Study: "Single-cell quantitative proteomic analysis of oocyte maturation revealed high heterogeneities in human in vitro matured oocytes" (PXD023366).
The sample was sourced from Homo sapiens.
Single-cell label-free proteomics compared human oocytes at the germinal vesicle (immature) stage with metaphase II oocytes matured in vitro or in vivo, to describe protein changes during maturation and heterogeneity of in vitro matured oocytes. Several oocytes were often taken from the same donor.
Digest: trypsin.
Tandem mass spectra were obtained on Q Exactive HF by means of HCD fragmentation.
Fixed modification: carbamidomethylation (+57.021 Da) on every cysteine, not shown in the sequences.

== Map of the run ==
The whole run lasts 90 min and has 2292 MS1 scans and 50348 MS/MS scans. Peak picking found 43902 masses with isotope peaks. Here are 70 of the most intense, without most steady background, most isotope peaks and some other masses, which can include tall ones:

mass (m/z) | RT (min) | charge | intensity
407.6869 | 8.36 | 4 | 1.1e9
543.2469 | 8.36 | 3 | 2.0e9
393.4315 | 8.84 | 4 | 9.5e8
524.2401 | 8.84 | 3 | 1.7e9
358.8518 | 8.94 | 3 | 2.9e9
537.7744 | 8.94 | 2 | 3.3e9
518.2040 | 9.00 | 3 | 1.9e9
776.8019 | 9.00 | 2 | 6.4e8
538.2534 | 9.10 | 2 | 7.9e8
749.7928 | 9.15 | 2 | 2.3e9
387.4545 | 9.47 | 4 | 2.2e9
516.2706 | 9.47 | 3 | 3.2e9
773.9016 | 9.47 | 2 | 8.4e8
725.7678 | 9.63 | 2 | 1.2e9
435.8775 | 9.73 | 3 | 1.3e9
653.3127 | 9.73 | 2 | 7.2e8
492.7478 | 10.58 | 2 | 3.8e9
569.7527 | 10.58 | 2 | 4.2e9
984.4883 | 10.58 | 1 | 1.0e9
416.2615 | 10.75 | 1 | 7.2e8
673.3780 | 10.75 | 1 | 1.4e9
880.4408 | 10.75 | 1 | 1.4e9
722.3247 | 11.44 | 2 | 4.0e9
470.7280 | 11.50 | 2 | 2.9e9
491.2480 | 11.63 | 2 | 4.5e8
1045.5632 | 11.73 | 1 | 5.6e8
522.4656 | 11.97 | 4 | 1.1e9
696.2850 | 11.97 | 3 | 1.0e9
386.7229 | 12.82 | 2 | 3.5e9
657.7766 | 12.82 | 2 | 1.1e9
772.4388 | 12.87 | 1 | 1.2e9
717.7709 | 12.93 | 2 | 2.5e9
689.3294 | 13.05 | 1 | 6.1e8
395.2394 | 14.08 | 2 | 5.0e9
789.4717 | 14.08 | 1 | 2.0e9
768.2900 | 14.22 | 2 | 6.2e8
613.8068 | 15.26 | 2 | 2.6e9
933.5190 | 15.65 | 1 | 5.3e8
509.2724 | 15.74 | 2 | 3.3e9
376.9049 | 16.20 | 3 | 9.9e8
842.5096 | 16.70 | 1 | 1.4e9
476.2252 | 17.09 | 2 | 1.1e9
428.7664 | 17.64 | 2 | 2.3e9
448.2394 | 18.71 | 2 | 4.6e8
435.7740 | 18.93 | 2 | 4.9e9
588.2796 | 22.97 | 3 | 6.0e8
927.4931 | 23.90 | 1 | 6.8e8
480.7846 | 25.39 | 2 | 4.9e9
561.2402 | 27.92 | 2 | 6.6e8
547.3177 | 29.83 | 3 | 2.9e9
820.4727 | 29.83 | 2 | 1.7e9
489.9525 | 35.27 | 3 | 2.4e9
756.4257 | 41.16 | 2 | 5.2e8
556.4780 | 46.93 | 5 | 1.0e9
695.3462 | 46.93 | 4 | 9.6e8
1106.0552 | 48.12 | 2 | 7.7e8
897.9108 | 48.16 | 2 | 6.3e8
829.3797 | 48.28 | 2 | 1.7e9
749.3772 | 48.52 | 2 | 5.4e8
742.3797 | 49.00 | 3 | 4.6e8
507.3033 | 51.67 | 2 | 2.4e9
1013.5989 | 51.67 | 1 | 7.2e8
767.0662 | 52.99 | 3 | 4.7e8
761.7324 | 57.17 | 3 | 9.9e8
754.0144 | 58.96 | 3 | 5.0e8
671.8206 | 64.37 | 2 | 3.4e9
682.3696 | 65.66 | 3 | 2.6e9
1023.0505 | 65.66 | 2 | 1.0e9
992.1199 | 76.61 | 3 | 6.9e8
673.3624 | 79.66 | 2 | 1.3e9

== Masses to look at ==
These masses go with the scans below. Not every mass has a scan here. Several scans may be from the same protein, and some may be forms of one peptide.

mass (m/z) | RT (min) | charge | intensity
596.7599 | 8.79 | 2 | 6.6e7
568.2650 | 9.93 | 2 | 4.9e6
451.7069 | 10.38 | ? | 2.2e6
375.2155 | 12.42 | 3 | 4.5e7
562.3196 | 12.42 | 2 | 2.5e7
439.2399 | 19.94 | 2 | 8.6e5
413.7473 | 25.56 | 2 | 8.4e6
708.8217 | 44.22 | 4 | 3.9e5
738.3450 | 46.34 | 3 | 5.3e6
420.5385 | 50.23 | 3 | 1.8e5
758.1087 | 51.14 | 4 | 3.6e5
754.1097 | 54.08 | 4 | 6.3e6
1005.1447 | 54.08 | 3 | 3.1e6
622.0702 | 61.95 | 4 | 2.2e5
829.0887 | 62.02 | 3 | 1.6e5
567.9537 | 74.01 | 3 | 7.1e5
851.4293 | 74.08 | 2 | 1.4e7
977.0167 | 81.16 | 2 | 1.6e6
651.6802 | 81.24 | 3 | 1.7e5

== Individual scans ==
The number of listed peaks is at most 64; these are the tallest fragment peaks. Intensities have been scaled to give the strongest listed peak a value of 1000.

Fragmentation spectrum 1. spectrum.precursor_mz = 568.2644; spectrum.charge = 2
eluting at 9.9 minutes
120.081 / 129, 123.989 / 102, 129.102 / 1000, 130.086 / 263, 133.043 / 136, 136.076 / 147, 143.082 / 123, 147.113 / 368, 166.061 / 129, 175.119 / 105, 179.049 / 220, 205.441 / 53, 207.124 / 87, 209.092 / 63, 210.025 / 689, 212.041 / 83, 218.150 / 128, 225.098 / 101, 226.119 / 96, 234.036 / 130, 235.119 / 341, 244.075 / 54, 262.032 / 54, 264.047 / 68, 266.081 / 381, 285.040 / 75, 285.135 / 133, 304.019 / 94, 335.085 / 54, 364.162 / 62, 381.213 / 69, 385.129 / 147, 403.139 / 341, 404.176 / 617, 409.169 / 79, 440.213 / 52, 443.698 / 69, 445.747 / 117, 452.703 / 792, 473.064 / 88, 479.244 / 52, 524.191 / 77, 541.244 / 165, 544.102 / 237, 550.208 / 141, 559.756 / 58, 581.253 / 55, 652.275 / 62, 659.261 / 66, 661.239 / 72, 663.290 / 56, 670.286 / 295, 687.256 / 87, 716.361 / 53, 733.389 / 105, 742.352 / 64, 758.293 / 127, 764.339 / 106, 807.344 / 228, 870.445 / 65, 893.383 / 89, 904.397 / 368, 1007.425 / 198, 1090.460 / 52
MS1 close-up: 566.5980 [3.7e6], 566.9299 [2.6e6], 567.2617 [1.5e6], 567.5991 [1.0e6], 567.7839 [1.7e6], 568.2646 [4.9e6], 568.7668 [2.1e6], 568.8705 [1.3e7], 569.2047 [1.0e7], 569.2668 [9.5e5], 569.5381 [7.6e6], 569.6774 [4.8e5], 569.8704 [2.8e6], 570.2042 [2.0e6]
Identified fragments: 179.049 -> y1 +C | 266.081 -> y2 +S | 403.139 -> y3 +H | 550.208 -> y4 +F | 663.290 -> y5 +L | 764.339 -> y6 +T | 893.383 -> y7 +E | 1007.425 -> y8 +N | 733.389 -> b6 | 870.445 -> b7 +H | 479.244 -> b8^2 +S | 385.129 -> y3-H2O | 226.119 -> b2-NH3 | 716.361 -> b6-NH3 | 559.756 -> precursor-NH3^2 | 120.081 -> imm F | 133.043 -> imm C(cam)
Peptide call: KNETLFHSC
Probability: 99%

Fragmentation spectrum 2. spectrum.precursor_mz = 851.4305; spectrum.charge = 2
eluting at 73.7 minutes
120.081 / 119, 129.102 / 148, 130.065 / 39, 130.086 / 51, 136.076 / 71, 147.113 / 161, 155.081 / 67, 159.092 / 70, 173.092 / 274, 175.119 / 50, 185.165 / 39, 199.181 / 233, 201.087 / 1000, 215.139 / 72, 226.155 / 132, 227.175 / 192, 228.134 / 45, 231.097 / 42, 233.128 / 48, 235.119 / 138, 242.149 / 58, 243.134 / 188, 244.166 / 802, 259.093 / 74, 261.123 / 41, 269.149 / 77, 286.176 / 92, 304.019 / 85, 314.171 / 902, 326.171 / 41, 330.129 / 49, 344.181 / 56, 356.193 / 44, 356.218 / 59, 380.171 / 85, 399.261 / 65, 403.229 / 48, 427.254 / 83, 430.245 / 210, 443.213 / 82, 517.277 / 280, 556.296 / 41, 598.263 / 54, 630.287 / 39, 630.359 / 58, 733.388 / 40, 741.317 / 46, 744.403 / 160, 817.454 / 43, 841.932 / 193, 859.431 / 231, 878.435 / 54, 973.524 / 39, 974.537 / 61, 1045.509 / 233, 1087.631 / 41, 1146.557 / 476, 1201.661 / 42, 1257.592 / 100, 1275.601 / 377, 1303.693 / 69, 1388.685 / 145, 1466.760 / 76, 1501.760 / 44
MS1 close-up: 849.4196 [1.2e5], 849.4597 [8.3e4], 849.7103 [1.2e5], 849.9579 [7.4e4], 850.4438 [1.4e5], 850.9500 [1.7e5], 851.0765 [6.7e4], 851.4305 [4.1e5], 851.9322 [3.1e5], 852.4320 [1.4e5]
Identified fragments: 147.113 -> y1 +K | 244.166 -> y2 +P | 430.245 -> y3 +W | 517.277 -> y4 +S | 630.359 -> y5 +I | 744.403 -> y6 +N | 859.431 -> y7 +D | 1045.509 -> y8 +W | 1146.557 -> y9 +T | 1275.601 -> y10 +E | 1388.685 -> y11 +L | 1501.760 -> y12 +L | 201.087 -> b2 +AE | 314.171 -> b3 +L | 427.254 -> b4 +L | 556.296 -> b5 +E | 129.102 -> y1-H2O | 130.086 -> y1-NH3 | 226.155 -> y2-H2O | 1257.592 -> y10-H2O | 173.092 -> a2 | 286.176 -> a3 | 399.261 -> a4 | 199.181 -> internal-LL-CO | 215.139 -> internal-EL-CO | 227.175 -> internal-LL | 228.134 -> internal-NI | 231.097 -> internal-ET | 243.134 -> internal-EL | 326.171 -> internal-LET-H2O | 344.181 -> internal-LET | 356.218 -> internal-ELL | 159.092 -> imm W
Peptide call: AELLETWDNISWPK
Probability: 99%

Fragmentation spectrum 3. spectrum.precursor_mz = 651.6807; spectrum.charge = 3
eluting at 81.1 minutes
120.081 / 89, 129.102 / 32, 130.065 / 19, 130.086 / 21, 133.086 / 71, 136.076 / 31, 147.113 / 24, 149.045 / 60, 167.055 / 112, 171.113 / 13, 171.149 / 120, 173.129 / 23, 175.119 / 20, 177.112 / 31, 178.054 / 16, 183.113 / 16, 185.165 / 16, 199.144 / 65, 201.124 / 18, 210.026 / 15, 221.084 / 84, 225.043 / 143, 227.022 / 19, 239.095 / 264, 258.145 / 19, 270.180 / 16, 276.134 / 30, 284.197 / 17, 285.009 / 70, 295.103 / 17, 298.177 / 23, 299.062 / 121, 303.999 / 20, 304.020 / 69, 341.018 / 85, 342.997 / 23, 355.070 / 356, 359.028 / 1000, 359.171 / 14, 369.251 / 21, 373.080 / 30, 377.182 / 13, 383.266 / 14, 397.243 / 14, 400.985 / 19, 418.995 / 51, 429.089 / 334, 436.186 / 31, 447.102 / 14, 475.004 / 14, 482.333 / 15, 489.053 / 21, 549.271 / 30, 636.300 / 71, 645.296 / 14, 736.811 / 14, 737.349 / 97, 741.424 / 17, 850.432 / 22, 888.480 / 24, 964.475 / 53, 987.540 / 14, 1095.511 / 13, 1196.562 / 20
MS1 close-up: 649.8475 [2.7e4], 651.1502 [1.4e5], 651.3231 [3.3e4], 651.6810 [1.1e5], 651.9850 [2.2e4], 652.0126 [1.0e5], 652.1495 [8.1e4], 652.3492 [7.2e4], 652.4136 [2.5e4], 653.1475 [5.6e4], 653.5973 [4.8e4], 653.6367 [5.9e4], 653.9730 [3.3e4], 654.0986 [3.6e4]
Identified fragments: 147.113 -> y1 +K | 436.186 -> y3 +CE | 549.271 -> y4 +L | 636.300 -> y5 +S | 737.349 -> y6 +T | 850.432 -> y7 +L | 964.475 -> y8 +N | 1095.511 -> y9 +M | 1196.562 -> y10 +T | 199.144 -> b2 +VV | 369.251 -> b4 +LG | 482.333 -> b5 +I | 129.102 -> y1-H2O | 130.086 -> y1-NH3 | 258.145 -> y2-H2O | 171.149 -> a2 | 120.081 -> imm F
Peptide call: VVLGIFQTMNLTSLCEK
Probability: 99%

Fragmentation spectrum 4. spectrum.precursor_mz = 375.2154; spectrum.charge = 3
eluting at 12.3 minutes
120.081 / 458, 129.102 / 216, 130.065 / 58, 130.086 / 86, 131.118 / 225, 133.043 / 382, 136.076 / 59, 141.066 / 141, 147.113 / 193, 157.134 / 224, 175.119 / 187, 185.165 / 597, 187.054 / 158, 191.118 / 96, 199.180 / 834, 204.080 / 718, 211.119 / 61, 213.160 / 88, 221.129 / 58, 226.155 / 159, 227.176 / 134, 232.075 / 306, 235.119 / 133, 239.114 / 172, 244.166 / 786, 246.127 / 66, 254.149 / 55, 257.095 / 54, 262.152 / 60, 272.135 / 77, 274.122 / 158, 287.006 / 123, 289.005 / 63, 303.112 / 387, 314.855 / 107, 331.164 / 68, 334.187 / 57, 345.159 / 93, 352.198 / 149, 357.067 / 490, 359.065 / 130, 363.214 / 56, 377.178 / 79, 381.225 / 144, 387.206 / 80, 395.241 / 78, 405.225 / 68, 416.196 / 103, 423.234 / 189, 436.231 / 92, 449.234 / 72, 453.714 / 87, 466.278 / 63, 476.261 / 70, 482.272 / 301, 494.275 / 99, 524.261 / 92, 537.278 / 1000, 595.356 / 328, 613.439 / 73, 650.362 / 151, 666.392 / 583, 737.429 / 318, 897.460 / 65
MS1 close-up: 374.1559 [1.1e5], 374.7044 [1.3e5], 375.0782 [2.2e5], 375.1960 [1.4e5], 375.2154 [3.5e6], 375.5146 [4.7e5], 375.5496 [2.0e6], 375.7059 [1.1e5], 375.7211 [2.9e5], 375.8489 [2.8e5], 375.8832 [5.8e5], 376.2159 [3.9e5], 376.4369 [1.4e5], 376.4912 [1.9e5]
Identified fragments: 147.113 -> y1 +K | 244.166 -> y2 +P | 381.225 -> y3 +H | 191.118 -> y3^2 | 482.272 -> y4 +T | 595.356 -> y5 +L | 666.392 -> y6 +A | 737.429 -> y7 +A | 897.460 -> y8 +C | 449.234 -> y8^2 | 227.176 -> b2 +LL | 387.206 -> b3 +C | 129.102 -> y1-H2O | 130.086 -> y1-NH3 | 226.155 -> y2-H2O | 363.214 -> y3-H2O | 199.180 -> a2 | 303.112 -> internal-CAA | 334.187 -> internal-LTH-H2O | 345.159 -> internal-LCA | 352.198 -> internal-LTH | 416.196 -> internal-LCAA | 423.234 -> internal-ALTH | 133.043 -> imm C(cam)
Peptide call: LLCAALTHPK
Probability: 99%

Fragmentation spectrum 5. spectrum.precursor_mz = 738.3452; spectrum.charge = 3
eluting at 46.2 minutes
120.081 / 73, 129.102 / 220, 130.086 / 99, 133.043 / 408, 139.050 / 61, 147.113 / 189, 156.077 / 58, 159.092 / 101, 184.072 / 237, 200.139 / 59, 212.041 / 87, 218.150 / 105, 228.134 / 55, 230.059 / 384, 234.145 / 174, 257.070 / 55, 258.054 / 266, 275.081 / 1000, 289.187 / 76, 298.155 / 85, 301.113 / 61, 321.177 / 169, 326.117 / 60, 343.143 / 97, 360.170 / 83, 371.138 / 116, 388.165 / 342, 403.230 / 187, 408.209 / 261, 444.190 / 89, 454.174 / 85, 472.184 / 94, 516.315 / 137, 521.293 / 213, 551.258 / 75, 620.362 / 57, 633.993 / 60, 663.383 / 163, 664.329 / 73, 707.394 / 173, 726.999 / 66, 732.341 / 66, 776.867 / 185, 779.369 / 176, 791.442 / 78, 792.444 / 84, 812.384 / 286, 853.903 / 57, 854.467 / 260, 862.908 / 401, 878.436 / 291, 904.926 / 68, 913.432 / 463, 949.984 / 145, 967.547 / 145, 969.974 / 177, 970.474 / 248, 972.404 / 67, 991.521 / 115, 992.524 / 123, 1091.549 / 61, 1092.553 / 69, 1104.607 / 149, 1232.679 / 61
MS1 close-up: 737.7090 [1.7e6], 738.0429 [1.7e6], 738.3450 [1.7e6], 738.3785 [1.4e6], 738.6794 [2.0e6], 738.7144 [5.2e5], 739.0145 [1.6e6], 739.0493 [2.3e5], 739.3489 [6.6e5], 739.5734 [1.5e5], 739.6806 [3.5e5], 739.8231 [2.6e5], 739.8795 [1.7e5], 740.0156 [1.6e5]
Identified fragments: 147.113 -> y1 +K | 234.145 -> y2 +S | 321.177 -> y3 +S | 408.209 -> y4 +S | 521.293 -> y5 +L | 620.362 -> y6 +V | 707.394 -> y7 +S | 854.467 -> y8 +F | 967.547 -> y9 +L | 1104.607 -> y10 +H | 776.867 -> y13^2 +CCQ | 812.384 -> y14^2 +A | 862.908 -> y15^2 +T | 913.432 -> y16^2 +T | 969.974 -> y17^2 +L | 275.081 -> b2 +CN | 388.165 -> b3 +L | 129.102 -> y1-H2O | 130.086 -> y1-NH3 | 853.903 -> y15-H2O^2 | 904.926 -> y16-NH3^2 | 257.070 -> b2-H2O | 258.054 -> b2-NH3 | 371.138 -> b3-NH3 | 472.184 -> b4-NH3 | 133.043 -> a1 | 360.170 -> a3 | 732.341 -> precursor-H2O^3 | 200.139 -> internal-NL-CO | 228.134 -> internal-NL | 120.081 -> imm F | 970.474 -> y17^2 13C
Peptide call: CNLTTACCQHLFSVLSSSK
Probability: 99%
Probable second peptide in the scan: LGEHNIDVLEGNEQFINAAK/3 at m/z 737.71, with 218.150 -> y2 | 289.187 -> y3 | 403.230 -> y4 | 516.315 -> y5 | 551.258 -> b5 | 663.383 -> y6 | 779.369 -> b7 | 791.442 -> y7 | 878.436 -> b8 | 991.521 -> b9 | 1091.549 -> y10

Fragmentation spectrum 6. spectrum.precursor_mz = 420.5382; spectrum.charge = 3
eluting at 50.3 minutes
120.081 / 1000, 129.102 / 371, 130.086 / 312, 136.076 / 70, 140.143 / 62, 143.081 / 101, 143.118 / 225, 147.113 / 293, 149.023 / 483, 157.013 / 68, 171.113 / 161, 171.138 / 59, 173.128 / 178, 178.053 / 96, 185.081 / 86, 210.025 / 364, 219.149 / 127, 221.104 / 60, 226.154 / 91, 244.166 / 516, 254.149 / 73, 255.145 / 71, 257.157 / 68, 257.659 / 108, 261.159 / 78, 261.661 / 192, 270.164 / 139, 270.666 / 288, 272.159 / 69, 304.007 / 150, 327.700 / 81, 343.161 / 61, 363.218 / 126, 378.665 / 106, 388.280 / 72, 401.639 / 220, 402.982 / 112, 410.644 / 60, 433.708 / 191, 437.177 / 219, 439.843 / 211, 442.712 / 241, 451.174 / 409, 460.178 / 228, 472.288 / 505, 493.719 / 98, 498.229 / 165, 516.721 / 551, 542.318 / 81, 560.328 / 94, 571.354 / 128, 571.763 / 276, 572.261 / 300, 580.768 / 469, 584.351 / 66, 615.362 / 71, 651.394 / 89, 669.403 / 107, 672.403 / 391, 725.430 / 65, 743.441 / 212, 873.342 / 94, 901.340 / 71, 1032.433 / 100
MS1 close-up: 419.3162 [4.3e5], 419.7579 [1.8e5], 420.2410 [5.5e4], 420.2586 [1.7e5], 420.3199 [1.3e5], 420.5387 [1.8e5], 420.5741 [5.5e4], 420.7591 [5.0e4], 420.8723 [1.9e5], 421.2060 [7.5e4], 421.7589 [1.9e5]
Identified fragments: 147.113 -> y1 +K | 442.712 -> y8^2 | 580.768 -> y10^2 +FE | 901.340 -> b8 | 129.102 -> y1-H2O | 130.086 -> y1-NH3 | 433.708 -> y8-H2O^2 | 498.229 -> y9-H2O^2 | 571.763 -> y10-H2O^2 | 572.261 -> y10-NH3^2 | 219.149 -> a2 | 873.342 -> a8 | 120.081 -> imm F
Peptide call: VFEFGGPEVLK and a calcium ion in place of two protons (+37.947 Da), position not fixed by the fragments
Probability: 35%
Alternative assignments: something else (prob. 65%)

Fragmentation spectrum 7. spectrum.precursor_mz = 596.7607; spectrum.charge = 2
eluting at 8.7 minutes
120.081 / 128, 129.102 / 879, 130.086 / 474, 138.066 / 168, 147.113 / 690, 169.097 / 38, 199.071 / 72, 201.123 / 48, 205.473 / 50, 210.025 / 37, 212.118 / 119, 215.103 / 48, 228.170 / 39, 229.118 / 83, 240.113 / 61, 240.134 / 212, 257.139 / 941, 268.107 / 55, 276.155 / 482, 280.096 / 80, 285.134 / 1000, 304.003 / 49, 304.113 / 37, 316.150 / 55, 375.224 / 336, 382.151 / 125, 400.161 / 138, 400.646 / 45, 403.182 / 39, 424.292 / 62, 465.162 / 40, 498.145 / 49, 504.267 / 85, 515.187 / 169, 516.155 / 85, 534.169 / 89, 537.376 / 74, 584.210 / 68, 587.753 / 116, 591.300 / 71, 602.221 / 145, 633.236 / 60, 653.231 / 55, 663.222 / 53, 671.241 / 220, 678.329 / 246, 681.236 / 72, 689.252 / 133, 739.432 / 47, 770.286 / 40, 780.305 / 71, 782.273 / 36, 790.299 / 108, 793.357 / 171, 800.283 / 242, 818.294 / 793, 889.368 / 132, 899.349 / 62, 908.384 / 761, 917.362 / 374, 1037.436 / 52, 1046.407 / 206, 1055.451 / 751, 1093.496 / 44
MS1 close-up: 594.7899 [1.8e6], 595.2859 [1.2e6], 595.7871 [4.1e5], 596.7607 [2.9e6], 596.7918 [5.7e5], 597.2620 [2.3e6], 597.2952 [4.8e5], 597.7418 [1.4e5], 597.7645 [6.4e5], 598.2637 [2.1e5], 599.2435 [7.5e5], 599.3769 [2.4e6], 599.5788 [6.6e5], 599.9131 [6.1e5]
Identified fragments: 147.113 -> y1 +K | 276.155 -> y2 +E | 375.224 -> y3 +V | 504.267 -> y4 +E | 591.300 -> y5 +S | 678.329 -> y6 +S | 793.357 -> y7 +D | 908.384 -> y8 +D | 1055.451 -> y9 +F | 285.134 -> b2 +HF | 400.161 -> b3 +D | 515.187 -> b4 +D | 602.221 -> b5 +S | 689.252 -> b6 +S | 818.294 -> b7 +E | 917.362 -> b8 +V | 1046.407 -> b9 +E | 129.102 -> y1-H2O | 130.086 -> y1-NH3 | 1037.436 -> y9-H2O | 382.151 -> b3-H2O | 584.210 -> b5-H2O | 671.241 -> b6-H2O | 800.283 -> b7-H2O | 400.646 -> b7-H2O^2 | 899.349 -> b8-H2O | 257.139 -> a2 | 790.299 -> a7 | 889.368 -> a8 | 587.753 -> precursor-H2O^2 | 201.123 -> internal-EV-CO | 229.118 -> internal-EV | 304.113 -> internal-SSE | 316.150 -> internal-SEV | 403.182 -> internal-SSEV | 465.162 -> internal-FDDS | 120.081 -> imm F
Peptide call: HFDDSSEVEK
Probability: 99%

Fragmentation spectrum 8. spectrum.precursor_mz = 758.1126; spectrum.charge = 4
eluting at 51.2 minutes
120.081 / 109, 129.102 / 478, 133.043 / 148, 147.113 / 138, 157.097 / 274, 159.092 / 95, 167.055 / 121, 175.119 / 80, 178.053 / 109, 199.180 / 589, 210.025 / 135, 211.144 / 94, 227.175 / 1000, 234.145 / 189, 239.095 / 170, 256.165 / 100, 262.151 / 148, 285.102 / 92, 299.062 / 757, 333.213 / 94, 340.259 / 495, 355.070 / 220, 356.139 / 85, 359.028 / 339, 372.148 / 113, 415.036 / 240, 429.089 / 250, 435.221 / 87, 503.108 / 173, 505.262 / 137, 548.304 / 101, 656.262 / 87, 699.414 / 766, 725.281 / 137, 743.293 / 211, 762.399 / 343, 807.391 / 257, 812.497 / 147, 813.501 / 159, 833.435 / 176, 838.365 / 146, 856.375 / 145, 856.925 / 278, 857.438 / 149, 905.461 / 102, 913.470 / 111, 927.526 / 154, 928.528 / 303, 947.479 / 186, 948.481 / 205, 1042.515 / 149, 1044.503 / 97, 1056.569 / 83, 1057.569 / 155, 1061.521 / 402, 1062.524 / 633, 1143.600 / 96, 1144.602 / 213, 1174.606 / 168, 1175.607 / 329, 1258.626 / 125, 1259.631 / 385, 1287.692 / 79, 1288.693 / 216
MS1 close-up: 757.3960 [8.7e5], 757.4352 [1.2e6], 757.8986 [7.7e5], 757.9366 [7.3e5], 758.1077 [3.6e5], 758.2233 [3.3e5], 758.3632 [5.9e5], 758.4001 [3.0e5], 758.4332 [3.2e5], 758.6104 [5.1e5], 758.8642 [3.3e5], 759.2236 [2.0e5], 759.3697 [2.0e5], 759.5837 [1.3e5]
Identified fragments: 147.113 -> y1 +K | 234.145 -> y2 +S | 435.221 -> y4 +SN | 548.304 -> y5 +L | 905.461 -> y8 +ELD | 1042.515 -> y9 +H | 807.391 -> y14^2 | 856.925 -> y15^2 +V | 913.470 -> y16^2 +L | 285.102 -> b2 +M[+15.9949]H | 356.139 -> b3 +A | 656.262 -> b5 +WN | 743.293 -> b6 +S | 372.148 -> b6^2 | 856.375 -> b7 +I | 129.102 -> y1-H2O | 725.281 -> b6-H2O | 838.365 -> b7-H2O | 133.043 -> imm C(cam) | 159.092 -> imm W
Peptide call: M[+15.9949]HAWNSICSTLVTNENLHELDLSNSK
Probability: 99%
Probable second peptide in the scan: LLLINNAGSLGDVSK/2 at m/z 757.44, with 227.175 -> b2 | 333.213 -> y3 | 340.259 -> b3 | 505.262 -> y5 | 762.399 -> y8 | 833.435 -> y9 | 947.479 -> y10 | 1061.521 -> y11 | 1174.606 -> y12 | 1287.692 -> y13

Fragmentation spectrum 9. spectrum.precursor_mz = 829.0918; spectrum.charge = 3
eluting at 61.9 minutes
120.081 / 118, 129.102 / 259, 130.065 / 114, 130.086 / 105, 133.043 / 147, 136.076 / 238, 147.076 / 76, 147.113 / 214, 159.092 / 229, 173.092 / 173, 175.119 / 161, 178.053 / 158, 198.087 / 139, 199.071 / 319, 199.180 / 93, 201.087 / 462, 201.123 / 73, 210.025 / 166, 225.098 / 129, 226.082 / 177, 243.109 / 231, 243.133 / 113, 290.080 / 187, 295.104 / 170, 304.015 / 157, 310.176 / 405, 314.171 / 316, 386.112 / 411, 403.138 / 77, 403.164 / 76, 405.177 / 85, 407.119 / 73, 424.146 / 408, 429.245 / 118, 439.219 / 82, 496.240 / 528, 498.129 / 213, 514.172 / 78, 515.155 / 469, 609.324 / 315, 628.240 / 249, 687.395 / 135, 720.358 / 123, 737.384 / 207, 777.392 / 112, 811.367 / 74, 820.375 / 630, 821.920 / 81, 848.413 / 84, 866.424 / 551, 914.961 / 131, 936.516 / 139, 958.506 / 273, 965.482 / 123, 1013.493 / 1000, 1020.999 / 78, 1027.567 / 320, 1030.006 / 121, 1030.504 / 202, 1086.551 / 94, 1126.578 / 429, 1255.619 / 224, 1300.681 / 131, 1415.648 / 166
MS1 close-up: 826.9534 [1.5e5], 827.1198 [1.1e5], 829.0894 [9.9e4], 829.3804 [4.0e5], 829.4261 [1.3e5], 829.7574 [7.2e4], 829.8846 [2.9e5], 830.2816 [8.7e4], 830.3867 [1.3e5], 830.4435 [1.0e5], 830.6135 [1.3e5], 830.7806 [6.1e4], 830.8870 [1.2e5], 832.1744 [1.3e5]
Compared with scan 2, this peptide measures about 783.41 Da heavier. Recurring here: scan 2's b2 and b3. Shifted by that mass: that scan's y2 to 1027.567 (y8 here), y4 to 1300.681 (y10 here).
Identified fragments: 175.119 -> y1 +R | 687.395 -> y5 | 1027.567 -> y8 +PKD | 1300.681 -> y10 +SW | 821.920 -> y13^2 +DNI | 914.961 -> y14^2 +W | 965.482 -> y15^2 +T | 1030.006 -> y16^2 +E | 1086.551 -> y17^2 +L | 201.087 -> b2 +AE | 314.171 -> b3 +L | 1020.999 -> y16-H2O^2 | 173.092 -> a2 | 403.164 -> internal-TWD | 136.076 -> imm Y | 159.092 -> imm W | 1030.504 -> y16^2 13C
Peptide call: AELLETWDNISWPKDHVYIR
Probability: 99%
Probable second peptide in the scan: QNCELFEQLGEYK/2 at m/z 829.38, with 147.113 -> y1 | 243.109 -> b2 | 310.176 -> y2 | 403.138 -> b3 | 439.219 -> y3 | 496.240 -> y4 | 609.324 -> y5 | 737.384 -> y6 | 866.424 -> y7 | 1013.493 -> y8 | 1126.578 -> y9 | 1255.619 -> y10 | 1415.648 -> y11

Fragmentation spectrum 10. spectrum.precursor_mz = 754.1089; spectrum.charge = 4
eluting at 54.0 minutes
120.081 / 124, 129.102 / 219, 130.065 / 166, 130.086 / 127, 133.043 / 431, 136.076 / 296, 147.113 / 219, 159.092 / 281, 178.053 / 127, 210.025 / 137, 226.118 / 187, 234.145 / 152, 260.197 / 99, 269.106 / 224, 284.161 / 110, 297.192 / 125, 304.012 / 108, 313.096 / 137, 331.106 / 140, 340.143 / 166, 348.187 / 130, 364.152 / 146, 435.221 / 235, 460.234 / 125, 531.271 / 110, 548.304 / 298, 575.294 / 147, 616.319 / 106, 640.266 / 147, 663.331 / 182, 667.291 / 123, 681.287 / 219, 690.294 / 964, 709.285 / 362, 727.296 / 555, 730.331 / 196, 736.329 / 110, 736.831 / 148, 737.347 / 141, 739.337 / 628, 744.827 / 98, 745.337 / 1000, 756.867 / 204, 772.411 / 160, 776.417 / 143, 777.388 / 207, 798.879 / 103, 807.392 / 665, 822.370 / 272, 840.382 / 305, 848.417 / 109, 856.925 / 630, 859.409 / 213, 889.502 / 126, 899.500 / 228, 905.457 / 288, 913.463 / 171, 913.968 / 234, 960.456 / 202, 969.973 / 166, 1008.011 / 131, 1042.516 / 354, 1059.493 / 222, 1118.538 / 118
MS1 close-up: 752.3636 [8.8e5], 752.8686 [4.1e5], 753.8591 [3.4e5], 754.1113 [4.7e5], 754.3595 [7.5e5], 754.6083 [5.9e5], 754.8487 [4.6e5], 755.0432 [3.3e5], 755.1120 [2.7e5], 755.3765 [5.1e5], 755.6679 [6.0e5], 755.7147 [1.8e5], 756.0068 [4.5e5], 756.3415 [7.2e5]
Against scan 8, the neutral mass is about 16.01 Da lighter. Recurring here: scan 8's y2, y4, y5, y8, y9, y14^2, y15^2 and y16^2.
Identified fragments: 147.113 -> y1 +K | 234.145 -> y2 +S | 348.187 -> y3 +N | 435.221 -> y4 +S | 548.304 -> y5 +L | 663.331 -> y6 +D | 776.417 -> y7 +L | 905.457 -> y8 +E | 1042.516 -> y9 +H | 756.867 -> y13^2 | 807.392 -> y14^2 +T | 856.925 -> y15^2 +V | 913.463 -> y16^2 +L | 269.106 -> b2 +MH | 340.143 -> b3 +A | 640.266 -> b5 +WN | 727.296 -> b6 +S | 364.152 -> b6^2 | 840.382 -> b7 +I | 129.102 -> y1-H2O | 130.086 -> y1-NH3 | 531.271 -> y5-NH3 | 798.879 -> y14-NH3^2 | 848.417 -> y15-NH3^2 | 709.285 -> b6-H2O | 822.370 -> b7-H2O | 133.043 -> imm C(cam) | 159.092 -> imm W | 913.968 -> y16^2 13C
Peptide call: MHAWNSICSTLVTNENLHELDLSNSK
Probability: 99%

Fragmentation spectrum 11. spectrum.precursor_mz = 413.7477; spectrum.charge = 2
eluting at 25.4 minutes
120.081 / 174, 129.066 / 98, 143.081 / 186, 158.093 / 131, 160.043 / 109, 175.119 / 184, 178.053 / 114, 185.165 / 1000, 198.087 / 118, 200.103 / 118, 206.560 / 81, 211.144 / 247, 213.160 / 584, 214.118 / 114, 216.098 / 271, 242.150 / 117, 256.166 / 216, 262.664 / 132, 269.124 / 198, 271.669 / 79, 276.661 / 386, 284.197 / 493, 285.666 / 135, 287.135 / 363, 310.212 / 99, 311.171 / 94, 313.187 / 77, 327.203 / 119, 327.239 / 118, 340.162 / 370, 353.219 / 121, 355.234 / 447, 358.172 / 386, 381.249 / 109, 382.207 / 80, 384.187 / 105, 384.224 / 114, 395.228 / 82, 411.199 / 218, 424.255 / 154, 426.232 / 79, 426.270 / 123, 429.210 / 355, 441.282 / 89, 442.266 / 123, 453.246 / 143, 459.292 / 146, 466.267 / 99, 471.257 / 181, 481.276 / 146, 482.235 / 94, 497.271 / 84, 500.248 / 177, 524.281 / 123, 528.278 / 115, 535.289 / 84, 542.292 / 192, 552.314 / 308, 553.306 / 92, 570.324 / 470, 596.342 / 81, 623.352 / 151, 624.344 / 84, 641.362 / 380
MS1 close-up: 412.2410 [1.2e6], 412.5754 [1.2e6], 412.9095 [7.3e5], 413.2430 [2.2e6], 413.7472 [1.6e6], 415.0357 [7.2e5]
Identified fragments: 175.119 -> y1 +R | 214.118 -> b2 +VN | 327.203 -> b3 +L | 424.255 -> b4 +P | 158.093 -> y1-NH3 | 596.342 -> y5-NH3 | 535.289 -> b5-H2O
Peptide call: VNLPEVR
Probability: 90%

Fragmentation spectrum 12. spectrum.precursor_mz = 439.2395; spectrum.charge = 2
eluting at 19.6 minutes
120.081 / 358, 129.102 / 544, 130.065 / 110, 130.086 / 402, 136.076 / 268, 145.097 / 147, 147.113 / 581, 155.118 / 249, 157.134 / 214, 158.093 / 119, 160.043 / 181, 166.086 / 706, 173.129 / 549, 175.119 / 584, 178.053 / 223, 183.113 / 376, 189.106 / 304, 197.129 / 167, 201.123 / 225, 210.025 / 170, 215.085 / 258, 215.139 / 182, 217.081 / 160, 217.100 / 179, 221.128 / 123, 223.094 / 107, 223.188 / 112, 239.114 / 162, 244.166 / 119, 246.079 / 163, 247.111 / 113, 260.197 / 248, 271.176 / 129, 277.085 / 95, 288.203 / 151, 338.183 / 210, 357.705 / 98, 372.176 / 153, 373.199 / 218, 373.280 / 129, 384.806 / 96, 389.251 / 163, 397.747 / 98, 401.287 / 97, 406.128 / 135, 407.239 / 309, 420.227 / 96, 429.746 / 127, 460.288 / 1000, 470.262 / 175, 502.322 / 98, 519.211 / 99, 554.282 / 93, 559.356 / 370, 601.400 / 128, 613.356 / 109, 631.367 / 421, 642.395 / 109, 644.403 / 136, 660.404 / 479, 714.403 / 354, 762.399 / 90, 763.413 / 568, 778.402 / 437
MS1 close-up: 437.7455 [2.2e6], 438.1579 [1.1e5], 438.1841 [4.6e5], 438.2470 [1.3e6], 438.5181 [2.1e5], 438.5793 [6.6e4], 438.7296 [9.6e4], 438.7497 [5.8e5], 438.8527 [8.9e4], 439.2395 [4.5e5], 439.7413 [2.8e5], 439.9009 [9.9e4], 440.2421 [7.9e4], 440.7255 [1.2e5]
Identified fragments: 147.113 -> y1 +K | 260.197 -> y2 +L | 373.280 -> y3 +L | 502.322 -> y4 +E | 631.367 -> y5 +E | 778.402 -> y6 +M[+15.9949] | 247.111 -> b2 +VM[+15.9949] | 129.102 -> y1-H2O | 130.086 -> y1-NH3 | 613.356 -> y5-H2O | 714.403 -> y6-CH4SO | 183.113 -> b2-CH4SO | 554.282 -> b5-CH4SO | 407.239 -> precursor-CH4SO^2
Peptide call: VM[+15.9949]EELLK
Probability: 99%

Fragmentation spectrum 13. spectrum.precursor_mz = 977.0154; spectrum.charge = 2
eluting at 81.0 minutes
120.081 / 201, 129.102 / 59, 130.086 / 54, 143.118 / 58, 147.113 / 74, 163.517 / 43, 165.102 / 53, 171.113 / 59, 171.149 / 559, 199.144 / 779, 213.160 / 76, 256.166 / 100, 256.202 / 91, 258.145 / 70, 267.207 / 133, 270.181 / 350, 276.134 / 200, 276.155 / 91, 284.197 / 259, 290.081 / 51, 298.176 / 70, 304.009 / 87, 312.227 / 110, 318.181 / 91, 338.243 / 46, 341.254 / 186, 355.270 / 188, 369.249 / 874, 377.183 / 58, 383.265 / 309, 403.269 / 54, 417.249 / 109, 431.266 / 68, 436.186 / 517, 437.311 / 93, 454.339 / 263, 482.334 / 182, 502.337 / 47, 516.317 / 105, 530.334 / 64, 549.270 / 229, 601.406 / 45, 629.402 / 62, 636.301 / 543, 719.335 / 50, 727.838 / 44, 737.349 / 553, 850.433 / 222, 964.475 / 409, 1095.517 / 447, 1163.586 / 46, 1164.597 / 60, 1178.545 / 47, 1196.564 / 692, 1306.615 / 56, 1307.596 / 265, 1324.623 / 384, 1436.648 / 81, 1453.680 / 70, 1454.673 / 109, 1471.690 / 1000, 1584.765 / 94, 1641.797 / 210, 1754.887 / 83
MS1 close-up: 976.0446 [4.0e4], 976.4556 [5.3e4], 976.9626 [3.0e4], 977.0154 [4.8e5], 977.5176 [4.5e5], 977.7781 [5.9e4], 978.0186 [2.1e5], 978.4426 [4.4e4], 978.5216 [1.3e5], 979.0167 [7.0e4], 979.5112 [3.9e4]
Same neutral mass as scan 3, at another charge and at about the same time. Recurring here: scan 3's y3, y4, y5, y6, y7, y8, y9 and y10.
Identified fragments: 147.113 -> y1 +K | 276.155 -> y2 +E | 436.186 -> y3 +C | 549.270 -> y4 +L | 636.301 -> y5 +S | 737.349 -> y6 +T | 850.433 -> y7 +L | 964.475 -> y8 +N | 1095.517 -> y9 +M | 1196.564 -> y10 +T | 1324.623 -> y11 +Q | 1471.690 -> y12 +F | 1584.765 -> y13 +I | 1641.797 -> y14 +G | 1754.887 -> y15 +L | 199.144 -> b2 +VV | 312.227 -> b3 +L | 369.249 -> b4 +G | 482.334 -> b5 +I | 629.402 -> b6 +F | 129.102 -> y1-H2O | 130.086 -> y1-NH3 | 258.145 -> y2-H2O | 719.335 -> y6-H2O | 1178.545 -> y10-H2O | 1306.615 -> y11-H2O | 1307.596 -> y11-NH3 | 1453.680 -> y12-H2O | 1454.673 -> y12-NH3 | 727.838 -> y12-NH3^2 | 171.149 -> a2 | 341.254 -> a4 | 454.339 -> a5 | 601.406 -> a6 | 143.118 -> internal-LG-CO | 171.113 -> internal-LG | 213.160 -> internal-VL | 270.181 -> internal-VLG | 276.134 -> internal-FQ | 284.197 -> internal-LGI | 290.081 -> internal-CE | 318.181 -> internal-GIF | 377.183 -> internal-FQT | 383.265 -> internal-VLGI | 431.266 -> internal-LGIF | 120.081 -> imm F
Peptide call: VVLGIFQTMNLTSLCEK
Probability: 99%

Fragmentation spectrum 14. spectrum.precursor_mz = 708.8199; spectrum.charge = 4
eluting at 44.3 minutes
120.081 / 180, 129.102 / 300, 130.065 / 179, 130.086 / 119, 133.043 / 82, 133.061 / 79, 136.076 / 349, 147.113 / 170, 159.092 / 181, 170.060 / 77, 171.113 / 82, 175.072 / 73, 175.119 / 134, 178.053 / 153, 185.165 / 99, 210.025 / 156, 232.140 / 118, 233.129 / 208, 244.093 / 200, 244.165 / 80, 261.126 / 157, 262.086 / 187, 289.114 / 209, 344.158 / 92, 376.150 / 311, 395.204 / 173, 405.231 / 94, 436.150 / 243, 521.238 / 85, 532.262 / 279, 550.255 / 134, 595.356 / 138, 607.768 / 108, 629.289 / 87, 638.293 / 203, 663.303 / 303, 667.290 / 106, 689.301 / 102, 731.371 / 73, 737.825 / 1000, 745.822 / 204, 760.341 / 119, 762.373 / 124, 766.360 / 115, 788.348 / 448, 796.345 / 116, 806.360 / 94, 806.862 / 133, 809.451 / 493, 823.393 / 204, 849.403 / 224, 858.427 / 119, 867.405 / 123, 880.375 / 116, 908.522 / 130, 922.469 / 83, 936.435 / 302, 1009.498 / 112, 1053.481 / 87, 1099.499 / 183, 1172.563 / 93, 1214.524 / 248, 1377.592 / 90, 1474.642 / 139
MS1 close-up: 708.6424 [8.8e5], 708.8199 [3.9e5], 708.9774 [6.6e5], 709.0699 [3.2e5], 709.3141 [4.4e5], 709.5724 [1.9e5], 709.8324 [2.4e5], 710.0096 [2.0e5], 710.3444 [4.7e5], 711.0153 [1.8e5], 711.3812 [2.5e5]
Identified fragments: 147.113 -> y1 +K | 667.290 -> y5 | 766.360 -> y6 +V | 867.405 -> y7 +T | 1053.481 -> y8 +W | 638.293 -> b11^2 | 760.341 -> b13^2 +PM[+15.9949] | 689.301 -> b17^3 | 129.102 -> y1-H2O | 130.086 -> y1-NH3 | 849.403 -> y7-H2O | 1099.499 -> b9-H2O | 550.255 -> b9-H2O^2 | 629.289 -> b11-H2O^2 | 120.081 -> imm F | 133.043 -> imm C(cam) | 159.092 -> imm W
Peptide call: KNETLFHSCSAPM[+15.9949]VCWTVCSCLK picked at isotope +1
Probability: 90%

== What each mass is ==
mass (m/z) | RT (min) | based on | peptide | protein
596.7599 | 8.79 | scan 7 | HFDDSSEVEK | NLRP13
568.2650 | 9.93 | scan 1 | KNETLFHSC | NLRP13
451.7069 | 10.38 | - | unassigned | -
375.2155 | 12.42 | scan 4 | LLCAALTHPK | NLRP13
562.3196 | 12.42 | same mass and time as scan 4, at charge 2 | LLCAALTHPK | NLRP13
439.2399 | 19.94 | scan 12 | VM[+15.9949]EELLK | NLRP13 (or a close relative)
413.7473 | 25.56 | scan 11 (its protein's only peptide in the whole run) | VNLPEVR | RAX (rests on one peptide)
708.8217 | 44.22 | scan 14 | KNETLFHSCSAPM[+15.9949]VCWTVCSCLK picked at isotope +1 | NLRP13
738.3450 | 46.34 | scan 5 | CNLTTACCQHLFSVLSSSK | NLRP13
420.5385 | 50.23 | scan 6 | VFEFGGPEVLK plus a calcium ion in place of two protons (+37.947 Da), site not determined (only a guess) | CRYZ, if the peptide is right
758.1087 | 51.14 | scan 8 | M[+15.9949]HAWNSICSTLVTNENLHELDLSNSK | NLRP13
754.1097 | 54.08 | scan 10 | MHAWNSICSTLVTNENLHELDLSNSK | NLRP13
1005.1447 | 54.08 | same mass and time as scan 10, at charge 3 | MHAWNSICSTLVTNENLHELDLSNSK | NLRP13
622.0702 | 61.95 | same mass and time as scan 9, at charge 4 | AELLETWDNISWPKDHVYIR | NLRP13
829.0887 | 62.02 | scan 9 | AELLETWDNISWPKDHVYIR | NLRP13
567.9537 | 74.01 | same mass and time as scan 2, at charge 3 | AELLETWDNISWPK | NLRP13
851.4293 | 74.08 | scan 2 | AELLETWDNISWPK | NLRP13
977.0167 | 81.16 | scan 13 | VVLGIFQTMNLTSLCEK | NLRP13
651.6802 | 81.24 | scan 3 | VVLGIFQTMNLTSLCEK | NLRP13

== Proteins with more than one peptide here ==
- Scans 1, 2, 3, 4, 5, 7, 8, 9, 10, 12, 13 and 14: 10 peptides of NACHT, LRR and PYD domains-containing protein 13 (NLRP13, Q86W25). These scans cover residues 84-100, 186-205, 398-407, 414-436, 612-618, 712-737, 857-866 and 990-1008 of its 1043 residues. 1 of the peptides could also come from a close relative.